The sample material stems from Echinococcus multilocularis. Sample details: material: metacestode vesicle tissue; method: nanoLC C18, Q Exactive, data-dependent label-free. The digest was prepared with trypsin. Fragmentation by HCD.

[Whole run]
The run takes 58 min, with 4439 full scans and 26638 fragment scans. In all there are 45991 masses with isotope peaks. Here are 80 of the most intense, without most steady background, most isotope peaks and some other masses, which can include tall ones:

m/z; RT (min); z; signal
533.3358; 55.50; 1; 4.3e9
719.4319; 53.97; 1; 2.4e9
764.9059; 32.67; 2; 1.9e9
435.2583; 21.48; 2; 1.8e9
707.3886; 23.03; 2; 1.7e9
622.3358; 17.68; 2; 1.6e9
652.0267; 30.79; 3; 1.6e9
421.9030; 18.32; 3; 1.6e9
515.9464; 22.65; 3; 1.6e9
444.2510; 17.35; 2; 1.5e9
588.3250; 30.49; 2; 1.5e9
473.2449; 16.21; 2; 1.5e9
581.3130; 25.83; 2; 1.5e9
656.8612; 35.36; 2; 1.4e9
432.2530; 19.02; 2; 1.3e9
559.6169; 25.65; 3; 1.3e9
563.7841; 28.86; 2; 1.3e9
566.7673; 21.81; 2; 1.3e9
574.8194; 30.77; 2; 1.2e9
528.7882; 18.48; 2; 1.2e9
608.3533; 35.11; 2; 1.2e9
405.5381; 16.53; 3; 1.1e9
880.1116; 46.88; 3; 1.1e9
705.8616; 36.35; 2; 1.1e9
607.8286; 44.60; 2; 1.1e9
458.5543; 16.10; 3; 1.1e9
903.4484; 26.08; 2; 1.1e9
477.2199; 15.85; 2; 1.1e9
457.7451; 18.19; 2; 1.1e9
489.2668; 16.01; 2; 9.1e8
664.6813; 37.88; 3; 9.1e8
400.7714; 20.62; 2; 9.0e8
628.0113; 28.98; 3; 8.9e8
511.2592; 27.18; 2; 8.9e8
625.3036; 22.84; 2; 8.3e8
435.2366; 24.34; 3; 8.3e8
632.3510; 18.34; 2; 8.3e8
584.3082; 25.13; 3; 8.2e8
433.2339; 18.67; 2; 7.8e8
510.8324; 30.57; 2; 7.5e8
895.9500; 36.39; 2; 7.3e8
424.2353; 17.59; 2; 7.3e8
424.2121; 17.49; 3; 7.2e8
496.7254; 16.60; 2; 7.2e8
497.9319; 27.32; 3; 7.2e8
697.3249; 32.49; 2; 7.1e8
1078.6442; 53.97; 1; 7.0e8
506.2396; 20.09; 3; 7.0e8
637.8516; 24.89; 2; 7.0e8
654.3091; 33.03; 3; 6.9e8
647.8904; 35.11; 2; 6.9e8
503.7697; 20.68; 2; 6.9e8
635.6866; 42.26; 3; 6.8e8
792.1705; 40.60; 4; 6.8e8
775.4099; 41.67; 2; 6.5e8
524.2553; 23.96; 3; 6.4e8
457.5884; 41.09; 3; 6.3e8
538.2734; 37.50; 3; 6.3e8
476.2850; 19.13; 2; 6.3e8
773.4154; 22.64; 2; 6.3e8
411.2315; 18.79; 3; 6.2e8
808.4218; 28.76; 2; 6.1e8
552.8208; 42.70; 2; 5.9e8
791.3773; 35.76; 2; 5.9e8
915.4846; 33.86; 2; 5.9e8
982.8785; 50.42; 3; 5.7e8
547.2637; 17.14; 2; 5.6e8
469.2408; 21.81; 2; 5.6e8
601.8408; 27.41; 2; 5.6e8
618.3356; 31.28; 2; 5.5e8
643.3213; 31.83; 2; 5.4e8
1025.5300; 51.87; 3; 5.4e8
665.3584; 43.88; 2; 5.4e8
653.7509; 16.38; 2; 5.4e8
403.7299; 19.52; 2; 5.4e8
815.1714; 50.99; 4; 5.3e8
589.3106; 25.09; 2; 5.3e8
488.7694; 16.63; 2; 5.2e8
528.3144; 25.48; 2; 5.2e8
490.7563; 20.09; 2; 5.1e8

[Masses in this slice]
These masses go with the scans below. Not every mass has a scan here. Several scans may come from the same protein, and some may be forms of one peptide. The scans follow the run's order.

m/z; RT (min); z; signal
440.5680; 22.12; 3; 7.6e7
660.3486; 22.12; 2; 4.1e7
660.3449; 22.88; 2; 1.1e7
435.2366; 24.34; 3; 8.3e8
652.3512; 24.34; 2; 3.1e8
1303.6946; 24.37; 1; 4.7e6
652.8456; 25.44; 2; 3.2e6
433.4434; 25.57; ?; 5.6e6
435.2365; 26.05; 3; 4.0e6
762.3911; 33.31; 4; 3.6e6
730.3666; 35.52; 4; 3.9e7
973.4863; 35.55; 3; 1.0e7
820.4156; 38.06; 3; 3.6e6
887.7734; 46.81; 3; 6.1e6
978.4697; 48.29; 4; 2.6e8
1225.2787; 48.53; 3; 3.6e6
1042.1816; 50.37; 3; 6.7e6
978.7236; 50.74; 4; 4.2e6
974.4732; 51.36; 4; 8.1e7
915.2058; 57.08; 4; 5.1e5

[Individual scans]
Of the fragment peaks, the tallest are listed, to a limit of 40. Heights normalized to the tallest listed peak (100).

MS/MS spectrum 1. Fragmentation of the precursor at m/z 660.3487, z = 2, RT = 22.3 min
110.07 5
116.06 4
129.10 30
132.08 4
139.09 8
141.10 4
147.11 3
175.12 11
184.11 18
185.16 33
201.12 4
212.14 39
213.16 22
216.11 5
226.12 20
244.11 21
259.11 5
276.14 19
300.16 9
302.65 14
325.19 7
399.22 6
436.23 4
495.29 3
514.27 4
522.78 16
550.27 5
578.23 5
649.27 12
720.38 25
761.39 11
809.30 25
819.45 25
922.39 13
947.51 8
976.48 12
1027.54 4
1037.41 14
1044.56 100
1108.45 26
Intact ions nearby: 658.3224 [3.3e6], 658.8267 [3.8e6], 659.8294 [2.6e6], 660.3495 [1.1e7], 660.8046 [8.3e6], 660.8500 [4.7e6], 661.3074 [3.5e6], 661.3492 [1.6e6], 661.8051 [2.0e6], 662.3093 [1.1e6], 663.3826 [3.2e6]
Interpretation: M(+15.99)KPQVGINGFGR (confidence 99%)
Ions assigned:
175.12 y1
212.14 b2-CH4SO
259.11 b2-NH3
276.14 b2
325.19 int. PQV
436.23 y4
514.27 y10-NH3++
522.78 y10++
550.27 y5
720.38 y7
819.45 y8
947.51 y9
1044.56 y10
Looks chimeric with: VLADIC(+57.02)ANC(+57.02)ER (2+, m/z 660.81): b2 213.16, b4 399.22, y4 578.23, y5 649.27, y6 809.30, y7 922.39, y8 1037.41, y9 1108.45

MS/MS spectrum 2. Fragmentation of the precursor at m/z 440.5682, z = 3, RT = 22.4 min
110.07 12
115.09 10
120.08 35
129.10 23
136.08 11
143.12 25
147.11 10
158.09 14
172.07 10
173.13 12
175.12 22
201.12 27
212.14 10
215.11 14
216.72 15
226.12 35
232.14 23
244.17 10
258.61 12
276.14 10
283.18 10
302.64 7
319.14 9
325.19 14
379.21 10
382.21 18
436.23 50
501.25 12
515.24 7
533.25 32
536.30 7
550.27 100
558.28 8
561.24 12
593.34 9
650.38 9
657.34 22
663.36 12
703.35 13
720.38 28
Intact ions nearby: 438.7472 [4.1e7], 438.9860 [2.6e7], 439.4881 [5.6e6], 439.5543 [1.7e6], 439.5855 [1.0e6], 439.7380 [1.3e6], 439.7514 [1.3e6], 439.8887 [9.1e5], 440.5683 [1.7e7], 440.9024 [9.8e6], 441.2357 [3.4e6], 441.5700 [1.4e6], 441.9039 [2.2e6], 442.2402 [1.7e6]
The same neutral mass as scan 1, at another charge and at about the same time. Shared peaks include scan 1's b2, y1, y4, y5 and y7.
Interpretation: M(+15.99)KPQVGINGFGR (confidence 99%)
Ions assigned:
120.08 imm. F
158.09 y1-NH3
172.07 int. NG
175.12 y1
212.14 b2-CH4SO
215.11 y2-NH3
226.12 int. PQ
232.14 y2
276.14 b2
319.14 int. NGF
325.19 int. PQV
379.21 y3
382.21 int. PQVG
436.23 y4
501.25 b4
533.25 y5-NH3
550.27 y5
593.34 b6-CH4SO
657.34 b6
663.36 y6
703.35 y7-NH3
720.38 y7

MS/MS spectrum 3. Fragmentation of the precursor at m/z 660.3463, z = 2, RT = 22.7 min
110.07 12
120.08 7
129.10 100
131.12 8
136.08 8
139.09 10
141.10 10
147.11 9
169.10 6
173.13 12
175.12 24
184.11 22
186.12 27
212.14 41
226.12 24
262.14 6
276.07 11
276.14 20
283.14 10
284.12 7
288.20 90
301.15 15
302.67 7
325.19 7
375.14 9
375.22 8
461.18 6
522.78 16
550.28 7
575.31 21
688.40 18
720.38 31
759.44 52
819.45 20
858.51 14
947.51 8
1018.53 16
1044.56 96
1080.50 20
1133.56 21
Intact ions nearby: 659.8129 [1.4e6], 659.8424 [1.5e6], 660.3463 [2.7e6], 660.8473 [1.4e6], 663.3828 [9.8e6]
Same neutral mass as scan 2, in a different charge state and at about the same time. Shared peaks include scan 2's b2, y1 and y7.
Interpretation: M(+15.99)KPQVGINGFGR (confidence 95%)
Ions assigned:
120.08 imm. F
175.12 y1
212.14 b2-CH4SO
276.14 b2
325.19 int. PQV
522.78 y10++
720.38 y7
819.45 y8
947.51 y9
1044.56 y10
Looks chimeric with: GKDC(+57.02)VAIATDLR (2+, m/z 659.85): b2 186.12, y2 288.20, b3 301.15, b4 461.18, y5 575.31, y6 688.40, y7 759.44, y8 858.51, y9 1018.53, y10 1133.56

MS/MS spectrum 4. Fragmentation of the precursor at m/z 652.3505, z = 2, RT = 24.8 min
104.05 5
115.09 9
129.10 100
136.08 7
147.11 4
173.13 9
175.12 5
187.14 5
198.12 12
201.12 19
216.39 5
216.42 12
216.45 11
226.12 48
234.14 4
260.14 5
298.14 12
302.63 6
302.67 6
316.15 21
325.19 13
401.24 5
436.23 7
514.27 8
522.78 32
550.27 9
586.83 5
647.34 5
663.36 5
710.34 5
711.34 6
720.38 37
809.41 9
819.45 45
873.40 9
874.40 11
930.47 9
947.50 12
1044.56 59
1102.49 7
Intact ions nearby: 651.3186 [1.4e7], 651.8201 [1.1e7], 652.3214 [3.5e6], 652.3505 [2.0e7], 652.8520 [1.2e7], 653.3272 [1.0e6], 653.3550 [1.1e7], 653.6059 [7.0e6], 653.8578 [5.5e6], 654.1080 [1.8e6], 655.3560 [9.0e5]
Against scan 3, this peptide measures about 15.99 Da lighter. The peaks in common include that scan's y1, y7, y8, y9, y10 and y10++. Shifted by that mass: that scan's b2 to 260.14.
Interpretation: MKPQVGINGFGR (confidence 99%)
Ions assigned:
104.05 imm. M
175.12 y1
198.12 int. PQ-CO
226.12 int. PQ
260.14 b2
325.19 int. PQV
436.23 y4
514.27 y10-NH3++
522.78 y10++
550.27 y5
586.83 y11++
663.36 y6
720.38 y7
819.45 y8
930.47 y9-NH3
947.50 y9
1044.56 y10

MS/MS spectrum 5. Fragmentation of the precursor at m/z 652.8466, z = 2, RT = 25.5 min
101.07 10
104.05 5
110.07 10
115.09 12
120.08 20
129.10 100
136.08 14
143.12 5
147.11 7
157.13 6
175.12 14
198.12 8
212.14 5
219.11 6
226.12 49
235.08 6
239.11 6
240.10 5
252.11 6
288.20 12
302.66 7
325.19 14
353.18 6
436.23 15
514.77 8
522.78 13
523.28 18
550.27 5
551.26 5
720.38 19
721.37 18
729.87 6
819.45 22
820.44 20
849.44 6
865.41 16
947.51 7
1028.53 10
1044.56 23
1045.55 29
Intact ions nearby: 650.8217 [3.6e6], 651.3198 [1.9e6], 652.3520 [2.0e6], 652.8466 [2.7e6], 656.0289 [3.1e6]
Interpretation: MKPQVGINGFGR selected as M+1 (confidence 60%); MKPQVGIN(+0.98)GFGR (confidence 25%)
Ions assigned (first sequence):
101.07 imm. Q
104.05 imm. M
120.08 imm. F
175.12 y1
325.19 int. PQV
436.23 y4
522.78 y10++
523.28 y10++ isotope
550.27 y5
720.38 y7
819.45 y8
947.51 y9
1044.56 y10
1045.55 y10 isotope

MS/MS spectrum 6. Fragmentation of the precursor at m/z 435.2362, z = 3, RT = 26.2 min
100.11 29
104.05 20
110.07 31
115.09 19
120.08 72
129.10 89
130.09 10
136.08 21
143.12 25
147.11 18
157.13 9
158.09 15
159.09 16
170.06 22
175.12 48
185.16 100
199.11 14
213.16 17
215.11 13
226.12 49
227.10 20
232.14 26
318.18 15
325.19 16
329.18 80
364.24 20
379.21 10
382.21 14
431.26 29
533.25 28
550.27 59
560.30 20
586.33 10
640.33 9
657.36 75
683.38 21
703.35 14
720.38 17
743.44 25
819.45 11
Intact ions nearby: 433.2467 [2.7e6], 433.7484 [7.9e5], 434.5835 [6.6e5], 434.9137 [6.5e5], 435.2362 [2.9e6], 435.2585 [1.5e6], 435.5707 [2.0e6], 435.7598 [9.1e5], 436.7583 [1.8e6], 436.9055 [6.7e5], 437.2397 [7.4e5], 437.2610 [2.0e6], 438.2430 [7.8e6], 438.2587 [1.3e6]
Same neutral mass as scan 4, in a different charge state. Shared peaks include that scan's y1, y5, y7 and y8.
Interpretation: MKPQVGINGFGR (confidence 98%)
Ions assigned:
104.05 imm. M
120.08 imm. F
158.09 y1-NH3
175.12 y1
215.11 y2-NH3
232.14 y2
325.19 int. PQV
379.21 y3
382.21 int. PQVG
533.25 y5-NH3
550.27 y5
703.35 y7-NH3
720.38 y7
819.45 y8

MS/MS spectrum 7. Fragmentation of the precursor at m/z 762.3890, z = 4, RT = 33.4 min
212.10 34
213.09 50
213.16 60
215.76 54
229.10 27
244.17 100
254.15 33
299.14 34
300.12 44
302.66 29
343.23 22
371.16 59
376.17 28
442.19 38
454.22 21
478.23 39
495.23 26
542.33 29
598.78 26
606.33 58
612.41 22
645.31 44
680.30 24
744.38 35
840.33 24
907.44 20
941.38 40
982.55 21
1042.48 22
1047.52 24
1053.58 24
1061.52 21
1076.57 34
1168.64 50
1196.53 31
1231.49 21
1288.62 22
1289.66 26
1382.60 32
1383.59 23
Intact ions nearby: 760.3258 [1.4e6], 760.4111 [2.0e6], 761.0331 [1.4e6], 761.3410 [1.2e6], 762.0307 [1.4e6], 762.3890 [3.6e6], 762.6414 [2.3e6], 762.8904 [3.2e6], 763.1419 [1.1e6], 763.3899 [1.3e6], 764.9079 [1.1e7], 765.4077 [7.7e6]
Interpretation: unknown

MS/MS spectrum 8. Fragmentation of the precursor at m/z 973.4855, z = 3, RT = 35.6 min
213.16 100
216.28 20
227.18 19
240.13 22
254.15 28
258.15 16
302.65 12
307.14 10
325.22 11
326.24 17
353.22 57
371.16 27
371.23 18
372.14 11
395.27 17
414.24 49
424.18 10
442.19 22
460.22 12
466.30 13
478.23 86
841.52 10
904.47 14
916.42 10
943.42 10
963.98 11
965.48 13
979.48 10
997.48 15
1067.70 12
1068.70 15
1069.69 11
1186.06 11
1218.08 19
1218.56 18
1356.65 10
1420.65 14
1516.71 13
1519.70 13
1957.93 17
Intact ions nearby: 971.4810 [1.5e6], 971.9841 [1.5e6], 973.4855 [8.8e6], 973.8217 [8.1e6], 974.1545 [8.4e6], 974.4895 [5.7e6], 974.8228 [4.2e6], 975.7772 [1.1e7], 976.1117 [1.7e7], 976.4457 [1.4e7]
Interpretation: VIISAPSADAPMFVVGVNHEKYDPSM(+15.99)K (confidence 90%)
Ions assigned:
213.16 b2
326.24 b3
371.16 int. PSAD
395.27 b4-H2O
414.24 y4-CH4SO
442.19 int. PSADA
460.22 y4-H2O
466.30 b5-H2O
478.23 y4
965.48 y17-CH4SO++
997.48 y17++
1218.08 y22++
1356.65 y12-CH4SO
1420.65 y12
1519.70 y13

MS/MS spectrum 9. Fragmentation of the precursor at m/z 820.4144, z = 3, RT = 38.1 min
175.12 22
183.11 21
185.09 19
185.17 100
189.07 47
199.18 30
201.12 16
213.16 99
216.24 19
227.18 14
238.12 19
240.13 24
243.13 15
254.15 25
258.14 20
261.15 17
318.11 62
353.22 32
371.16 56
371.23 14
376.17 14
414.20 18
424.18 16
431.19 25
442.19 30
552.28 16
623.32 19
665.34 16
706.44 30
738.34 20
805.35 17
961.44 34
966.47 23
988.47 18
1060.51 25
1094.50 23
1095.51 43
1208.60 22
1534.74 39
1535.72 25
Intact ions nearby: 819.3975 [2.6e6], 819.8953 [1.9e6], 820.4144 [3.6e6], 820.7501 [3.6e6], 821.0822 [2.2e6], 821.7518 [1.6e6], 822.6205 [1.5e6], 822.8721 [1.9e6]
Compared with scan 8, this peptide measures about 459.21 Da lighter. The peaks in common include that scan's b2. Shifted by that mass, divided by the ion's charge: that scan's y12 to 961.44 (y8 here), y13 to 1060.51 (y9 here), y22++ to 988.47 (y18++ here).
Interpretation: VIISAPSADAPMFVVGVNHEKYD (confidence 90%)
Ions assigned:
185.17 a2
213.16 b2
371.16 int. PSAD
376.17 int. PMF
442.19 int. PSADA
805.35 y6
961.44 y8
988.47 y18++
1060.51 y9
1534.74 y13

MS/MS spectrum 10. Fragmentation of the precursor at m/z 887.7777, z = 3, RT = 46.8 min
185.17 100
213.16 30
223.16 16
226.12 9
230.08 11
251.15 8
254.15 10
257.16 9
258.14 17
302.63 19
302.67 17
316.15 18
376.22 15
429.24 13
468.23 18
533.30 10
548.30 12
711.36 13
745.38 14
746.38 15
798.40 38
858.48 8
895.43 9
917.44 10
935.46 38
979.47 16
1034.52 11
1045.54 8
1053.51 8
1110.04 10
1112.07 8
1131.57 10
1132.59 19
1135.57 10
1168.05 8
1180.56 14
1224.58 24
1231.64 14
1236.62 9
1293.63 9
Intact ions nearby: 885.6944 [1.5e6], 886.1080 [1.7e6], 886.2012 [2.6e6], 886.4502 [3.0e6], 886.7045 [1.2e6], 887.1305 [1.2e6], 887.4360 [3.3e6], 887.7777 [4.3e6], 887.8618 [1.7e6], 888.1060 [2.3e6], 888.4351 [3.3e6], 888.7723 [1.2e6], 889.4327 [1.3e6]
Interpretation: VIHDNFGIVEGLMTTVHSYTATQK (confidence 90%)
Ions assigned:
185.17 a2
213.16 b2
223.16 int. IH-CO
230.08 int. DN
251.15 int. IH
257.16 y2-H2O
258.14 y2-NH3
376.22 y3
429.24 y4-H2O
468.23 y8++
548.30 y5
711.36 y6
798.40 y7
917.44 y8-H2O
935.46 y8
1034.52 y9
1135.57 y10
1236.62 y11

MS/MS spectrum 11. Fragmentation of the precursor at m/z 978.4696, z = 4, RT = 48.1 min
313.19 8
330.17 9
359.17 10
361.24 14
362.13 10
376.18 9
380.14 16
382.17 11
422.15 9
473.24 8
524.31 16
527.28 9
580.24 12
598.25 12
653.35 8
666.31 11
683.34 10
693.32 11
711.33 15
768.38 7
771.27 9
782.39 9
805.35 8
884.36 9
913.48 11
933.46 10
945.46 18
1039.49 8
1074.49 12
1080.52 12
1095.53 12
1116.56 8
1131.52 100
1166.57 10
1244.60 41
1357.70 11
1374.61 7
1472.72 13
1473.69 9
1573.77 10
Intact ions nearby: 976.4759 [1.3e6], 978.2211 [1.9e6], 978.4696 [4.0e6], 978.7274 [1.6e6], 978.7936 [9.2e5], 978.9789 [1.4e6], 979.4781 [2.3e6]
Interpretation: AAVASNSVNVVAVN(+0.98)DPFIDLEYM(+15.99)VYMFKYDSAHGR selected as M+1 (confidence 25%); AAVASN(+0.98)SVNVVAVNDPFIDLEYM(+15.99)VYMFKYDSAHGR selected as M+1 (confidence 15%); AAVASNSVNVVAVNDPFIDLEYM(+15.99)VYMFKYDSAHGR selected as M+2 (confidence 15%)
Either deamidation, or the instrument picked a heavier isotope.
Ions assigned (first sequence):
313.19 b4
683.34 b8-NH3
805.35 y7
913.48 b10
933.46 y8
1080.52 y9
1374.61 y11
1473.69 y12

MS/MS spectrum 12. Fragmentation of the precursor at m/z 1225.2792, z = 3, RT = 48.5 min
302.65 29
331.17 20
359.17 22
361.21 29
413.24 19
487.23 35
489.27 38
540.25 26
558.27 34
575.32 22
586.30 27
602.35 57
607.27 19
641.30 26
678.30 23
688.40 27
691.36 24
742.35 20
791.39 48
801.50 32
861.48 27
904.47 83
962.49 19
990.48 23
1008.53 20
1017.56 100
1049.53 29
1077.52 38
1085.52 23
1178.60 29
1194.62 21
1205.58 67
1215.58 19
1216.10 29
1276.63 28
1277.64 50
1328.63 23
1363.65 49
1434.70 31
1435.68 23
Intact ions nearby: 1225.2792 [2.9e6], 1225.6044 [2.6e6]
Interpretation: ITVFQEM(+15.99)SASAIPWSQAGAEYIVESTGINTTVEK (confidence 60%)
Ions assigned:
691.36 y6
861.48 y8
962.49 y9
1049.53 y10
1178.60 y11
1276.63 b12-H2O
1277.64 y12

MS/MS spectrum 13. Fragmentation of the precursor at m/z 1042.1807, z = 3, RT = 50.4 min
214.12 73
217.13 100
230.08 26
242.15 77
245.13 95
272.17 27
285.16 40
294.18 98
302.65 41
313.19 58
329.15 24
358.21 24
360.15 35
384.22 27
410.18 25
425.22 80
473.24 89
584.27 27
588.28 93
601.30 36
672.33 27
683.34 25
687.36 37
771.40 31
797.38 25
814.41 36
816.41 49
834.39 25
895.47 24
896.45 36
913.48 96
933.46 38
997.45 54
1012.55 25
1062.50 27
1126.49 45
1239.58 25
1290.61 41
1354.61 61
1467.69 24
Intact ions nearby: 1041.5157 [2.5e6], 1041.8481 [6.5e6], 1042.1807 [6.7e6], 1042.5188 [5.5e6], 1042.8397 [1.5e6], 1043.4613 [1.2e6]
Interpretation: AAVASNSVNVVAVNDPFIDLEYM(+15.99)VYMFK selected as M+2 (confidence 95%)
Ions assigned:
214.12 int. VN
217.13 int. PF-CO
230.08 int. ND
242.15 b3
245.13 int. PF
285.16 int. AVN
294.18 y2
313.19 b4
329.15 int. VND
358.21 int. PFI
360.15 int. DPF
384.22 int. NVVA
410.18 int. YM(+15.99)V
425.22 y3
473.24 int. DPFI
584.27 b7-NH3
588.28 y4
601.30 b7
683.34 b8-NH3
687.36 y5
797.38 b9-NH3
814.41 b9
834.39 y6
895.47 b10-H2O
896.45 b10-NH3
913.48 b10
933.46 y7-CH4SO
997.45 y7
1012.55 b11
1062.50 y8-CH4SO
1126.49 y8
1239.58 y9
1290.61 y10-CH4SO
1354.61 y10
1467.69 y11

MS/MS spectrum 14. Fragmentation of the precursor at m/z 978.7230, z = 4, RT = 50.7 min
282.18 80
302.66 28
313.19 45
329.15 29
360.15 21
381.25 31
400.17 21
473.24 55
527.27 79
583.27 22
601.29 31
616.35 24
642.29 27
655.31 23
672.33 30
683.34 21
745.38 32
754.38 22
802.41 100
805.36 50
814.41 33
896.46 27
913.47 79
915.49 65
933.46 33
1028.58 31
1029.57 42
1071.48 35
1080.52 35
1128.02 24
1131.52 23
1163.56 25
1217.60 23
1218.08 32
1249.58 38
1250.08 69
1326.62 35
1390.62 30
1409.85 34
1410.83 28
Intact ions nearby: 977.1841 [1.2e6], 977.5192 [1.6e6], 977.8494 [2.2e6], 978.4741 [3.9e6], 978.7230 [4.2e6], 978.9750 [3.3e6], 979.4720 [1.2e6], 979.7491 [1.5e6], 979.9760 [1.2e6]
Interpretation: AAVASNSVNVVAVNDPFIDLEYMVYM(+15.99)FKYDSAHGR selected as M+3 (confidence 70%); AAVASNSVNVVAVNDPFIDLEYM(+15.99)VYMFKYDSAHGR selected as M+3 (confidence 10%)
The site of the modification is ambiguous.
Ions assigned (first sequence):
313.19 b4
329.15 int. VND
360.15 int. DPF
473.24 int. DPFI
527.27 y5
601.29 b7
642.29 y6
683.34 b8-NH3
805.36 y7
814.41 b9
913.47 b10
933.46 y8
1080.52 y9
1163.56 y10-CH4SO
1249.58 y20++
1250.08 y20++ isotope
1326.62 y11-CH4SO
1390.62 y11

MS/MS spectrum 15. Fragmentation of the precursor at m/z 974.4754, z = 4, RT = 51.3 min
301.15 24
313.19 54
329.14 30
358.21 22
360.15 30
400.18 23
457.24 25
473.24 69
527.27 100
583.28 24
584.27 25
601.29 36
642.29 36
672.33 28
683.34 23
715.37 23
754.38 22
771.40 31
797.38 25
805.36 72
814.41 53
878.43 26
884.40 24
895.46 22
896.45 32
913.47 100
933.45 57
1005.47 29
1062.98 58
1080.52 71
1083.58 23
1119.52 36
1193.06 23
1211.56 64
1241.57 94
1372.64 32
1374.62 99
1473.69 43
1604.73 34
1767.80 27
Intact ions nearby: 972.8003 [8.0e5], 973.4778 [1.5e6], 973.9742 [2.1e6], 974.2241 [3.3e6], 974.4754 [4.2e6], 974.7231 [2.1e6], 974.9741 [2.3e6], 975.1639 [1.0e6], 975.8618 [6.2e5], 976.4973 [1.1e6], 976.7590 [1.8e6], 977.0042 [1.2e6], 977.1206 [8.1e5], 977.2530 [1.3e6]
Interpretation: AAVASNSVNVVAVNDPFIDLEYMVYMFKYDSAHGR selected as M+2 (confidence 95%)
Ions assigned:
301.15 int. NSV
313.19 b4
329.14 int. VND
358.21 int. PFI
360.15 int. DPF
400.18 int. AVND
473.24 int. DPFI
527.27 y5
583.28 b7-H2O
584.27 b7-NH3
601.29 b7
642.29 y6
683.34 b8-NH3
715.37 int. PFIDLE
797.38 b9-NH3
805.36 y7
814.41 b9
884.40 y14++
895.46 b10-H2O
896.45 b10-NH3
913.47 b10
933.45 y8
1005.47 y16++
1062.98 y17++
1080.52 y9
1083.58 b12
1119.52 y18++
1193.06 y19++
1211.56 y10
1241.57 y20++
1374.62 y11
1473.69 y12
1604.73 y13
1767.80 y14

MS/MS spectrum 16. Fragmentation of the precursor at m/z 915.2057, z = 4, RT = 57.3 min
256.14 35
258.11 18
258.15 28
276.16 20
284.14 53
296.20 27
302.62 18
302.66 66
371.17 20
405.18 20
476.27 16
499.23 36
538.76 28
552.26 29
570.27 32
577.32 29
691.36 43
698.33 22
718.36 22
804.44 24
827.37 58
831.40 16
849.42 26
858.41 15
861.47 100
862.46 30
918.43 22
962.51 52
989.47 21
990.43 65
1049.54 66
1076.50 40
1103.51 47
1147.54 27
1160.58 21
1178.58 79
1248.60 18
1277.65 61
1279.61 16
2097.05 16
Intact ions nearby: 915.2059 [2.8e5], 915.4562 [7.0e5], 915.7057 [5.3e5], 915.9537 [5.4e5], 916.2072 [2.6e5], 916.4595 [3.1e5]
Interpretation: ITVFQEMSASAIPWSQAGAEYIVESTGINTTVEK (confidence 90%)
Ions assigned:
256.14 int. PW-CO
258.11 int. QE
258.15 y2-H2O
276.16 y2
284.14 int. PW
296.20 b3-H2O
371.17 int. PWS
405.18 int. FQE
476.27 y4
499.23 int. PWSQ
577.32 y5
691.36 y6
804.44 y7
831.40 b7-H2O
849.42 b7
861.47 y8
918.43 b8-H2O
962.51 y9
989.47 b9-H2O
1049.54 y10
1076.50 b10-H2O
1147.54 b11-H2O
1160.58 y11-H2O
1178.58 y11
1277.65 y12
2097.05 y20

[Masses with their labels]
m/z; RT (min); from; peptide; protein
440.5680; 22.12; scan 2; M(+15.99)KPQVGINGFGR; Glyceraldehyde-3-phosphate dehydrogenase (Q27652)
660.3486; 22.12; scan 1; M(+15.99)KPQVGINGFGR; Glyceraldehyde-3-phosphate dehydrogenase (Q27652)
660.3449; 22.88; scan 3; M(+15.99)KPQVGINGFGR; Glyceraldehyde-3-phosphate dehydrogenase (Q27652)
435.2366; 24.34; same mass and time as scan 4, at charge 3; MKPQVGINGFGR; Glyceraldehyde-3-phosphate dehydrogenase (Q27652)
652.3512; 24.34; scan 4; MKPQVGINGFGR; Glyceraldehyde-3-phosphate dehydrogenase (Q27652)
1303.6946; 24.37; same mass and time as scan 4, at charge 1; MKPQVGINGFGR; Glyceraldehyde-3-phosphate dehydrogenase (Q27652)
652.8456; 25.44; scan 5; MKPQVGINGFGR selected as M+1 (modification uncertain); Glyceraldehyde-3-phosphate dehydrogenase (Q27652)
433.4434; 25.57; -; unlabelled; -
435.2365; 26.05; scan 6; MKPQVGINGFGR; Glyceraldehyde-3-phosphate dehydrogenase (Q27652)
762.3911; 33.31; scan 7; unlabelled; -
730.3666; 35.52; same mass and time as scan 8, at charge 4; VIISAPSADAPMFVVGVNHEKYDPSM(+15.99)K; a variant or close relative of Glyceraldehyde-3-phosphate dehydrogenase (Q27652)
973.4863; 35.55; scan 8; VIISAPSADAPMFVVGVNHEKYDPSM(+15.99)K; a variant or close relative of Glyceraldehyde-3-phosphate dehydrogenase (Q27652)
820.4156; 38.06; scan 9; VIISAPSADAPMFVVGVNHEKYD; a variant or close relative of Glyceraldehyde-3-phosphate dehydrogenase (Q27652)
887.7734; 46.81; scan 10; VIHDNFGIVEGLMTTVHSYTATQK; a variant or close relative of Glyceraldehyde-3-phosphate dehydrogenase (Q27652)
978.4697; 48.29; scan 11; AAVASNSVNVVAVN(+0.98)DPFIDLEYM(+15.99)VYMFKYDSAHGR selected as M+1 (only a guess); Glyceraldehyde-3-phosphate dehydrogenase (Q27652), if the peptide is right
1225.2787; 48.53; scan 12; ITVFQEM(+15.99)SASAIPWSQAGAEYIVESTGINTTVEK (uncertain); a variant or close relative of Glyceraldehyde-3-phosphate dehydrogenase (Q27652), if the peptide is right
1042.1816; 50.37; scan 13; AAVASNSVNVVAVNDPFIDLEYM(+15.99)VYMFK selected as M+2; Glyceraldehyde-3-phosphate dehydrogenase (Q27652)
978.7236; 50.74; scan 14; AAVASNSVNVVAVNDPFIDLEYMVYM(+15.99)FKYDSAHGR selected as M+3 (site uncertain); Glyceraldehyde-3-phosphate dehydrogenase (Q27652)
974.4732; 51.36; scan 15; AAVASNSVNVVAVNDPFIDLEYMVYMFKYDSAHGR selected as M+2; Glyceraldehyde-3-phosphate dehydrogenase (Q27652)
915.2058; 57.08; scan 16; ITVFQEMSASAIPWSQAGAEYIVESTGINTTVEK; a variant or close relative of Glyceraldehyde-3-phosphate dehydrogenase (Q27652)

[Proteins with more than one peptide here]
- Scans 1, 2, 3, 4, 5, 6, 8, 9, 10, 13, 14, 15 and 16: 7 peptides of Glyceraldehyde-3-phosphate dehydrogenase (Q27652) or of its close relatives. Scans 11 and 12 may belong here too.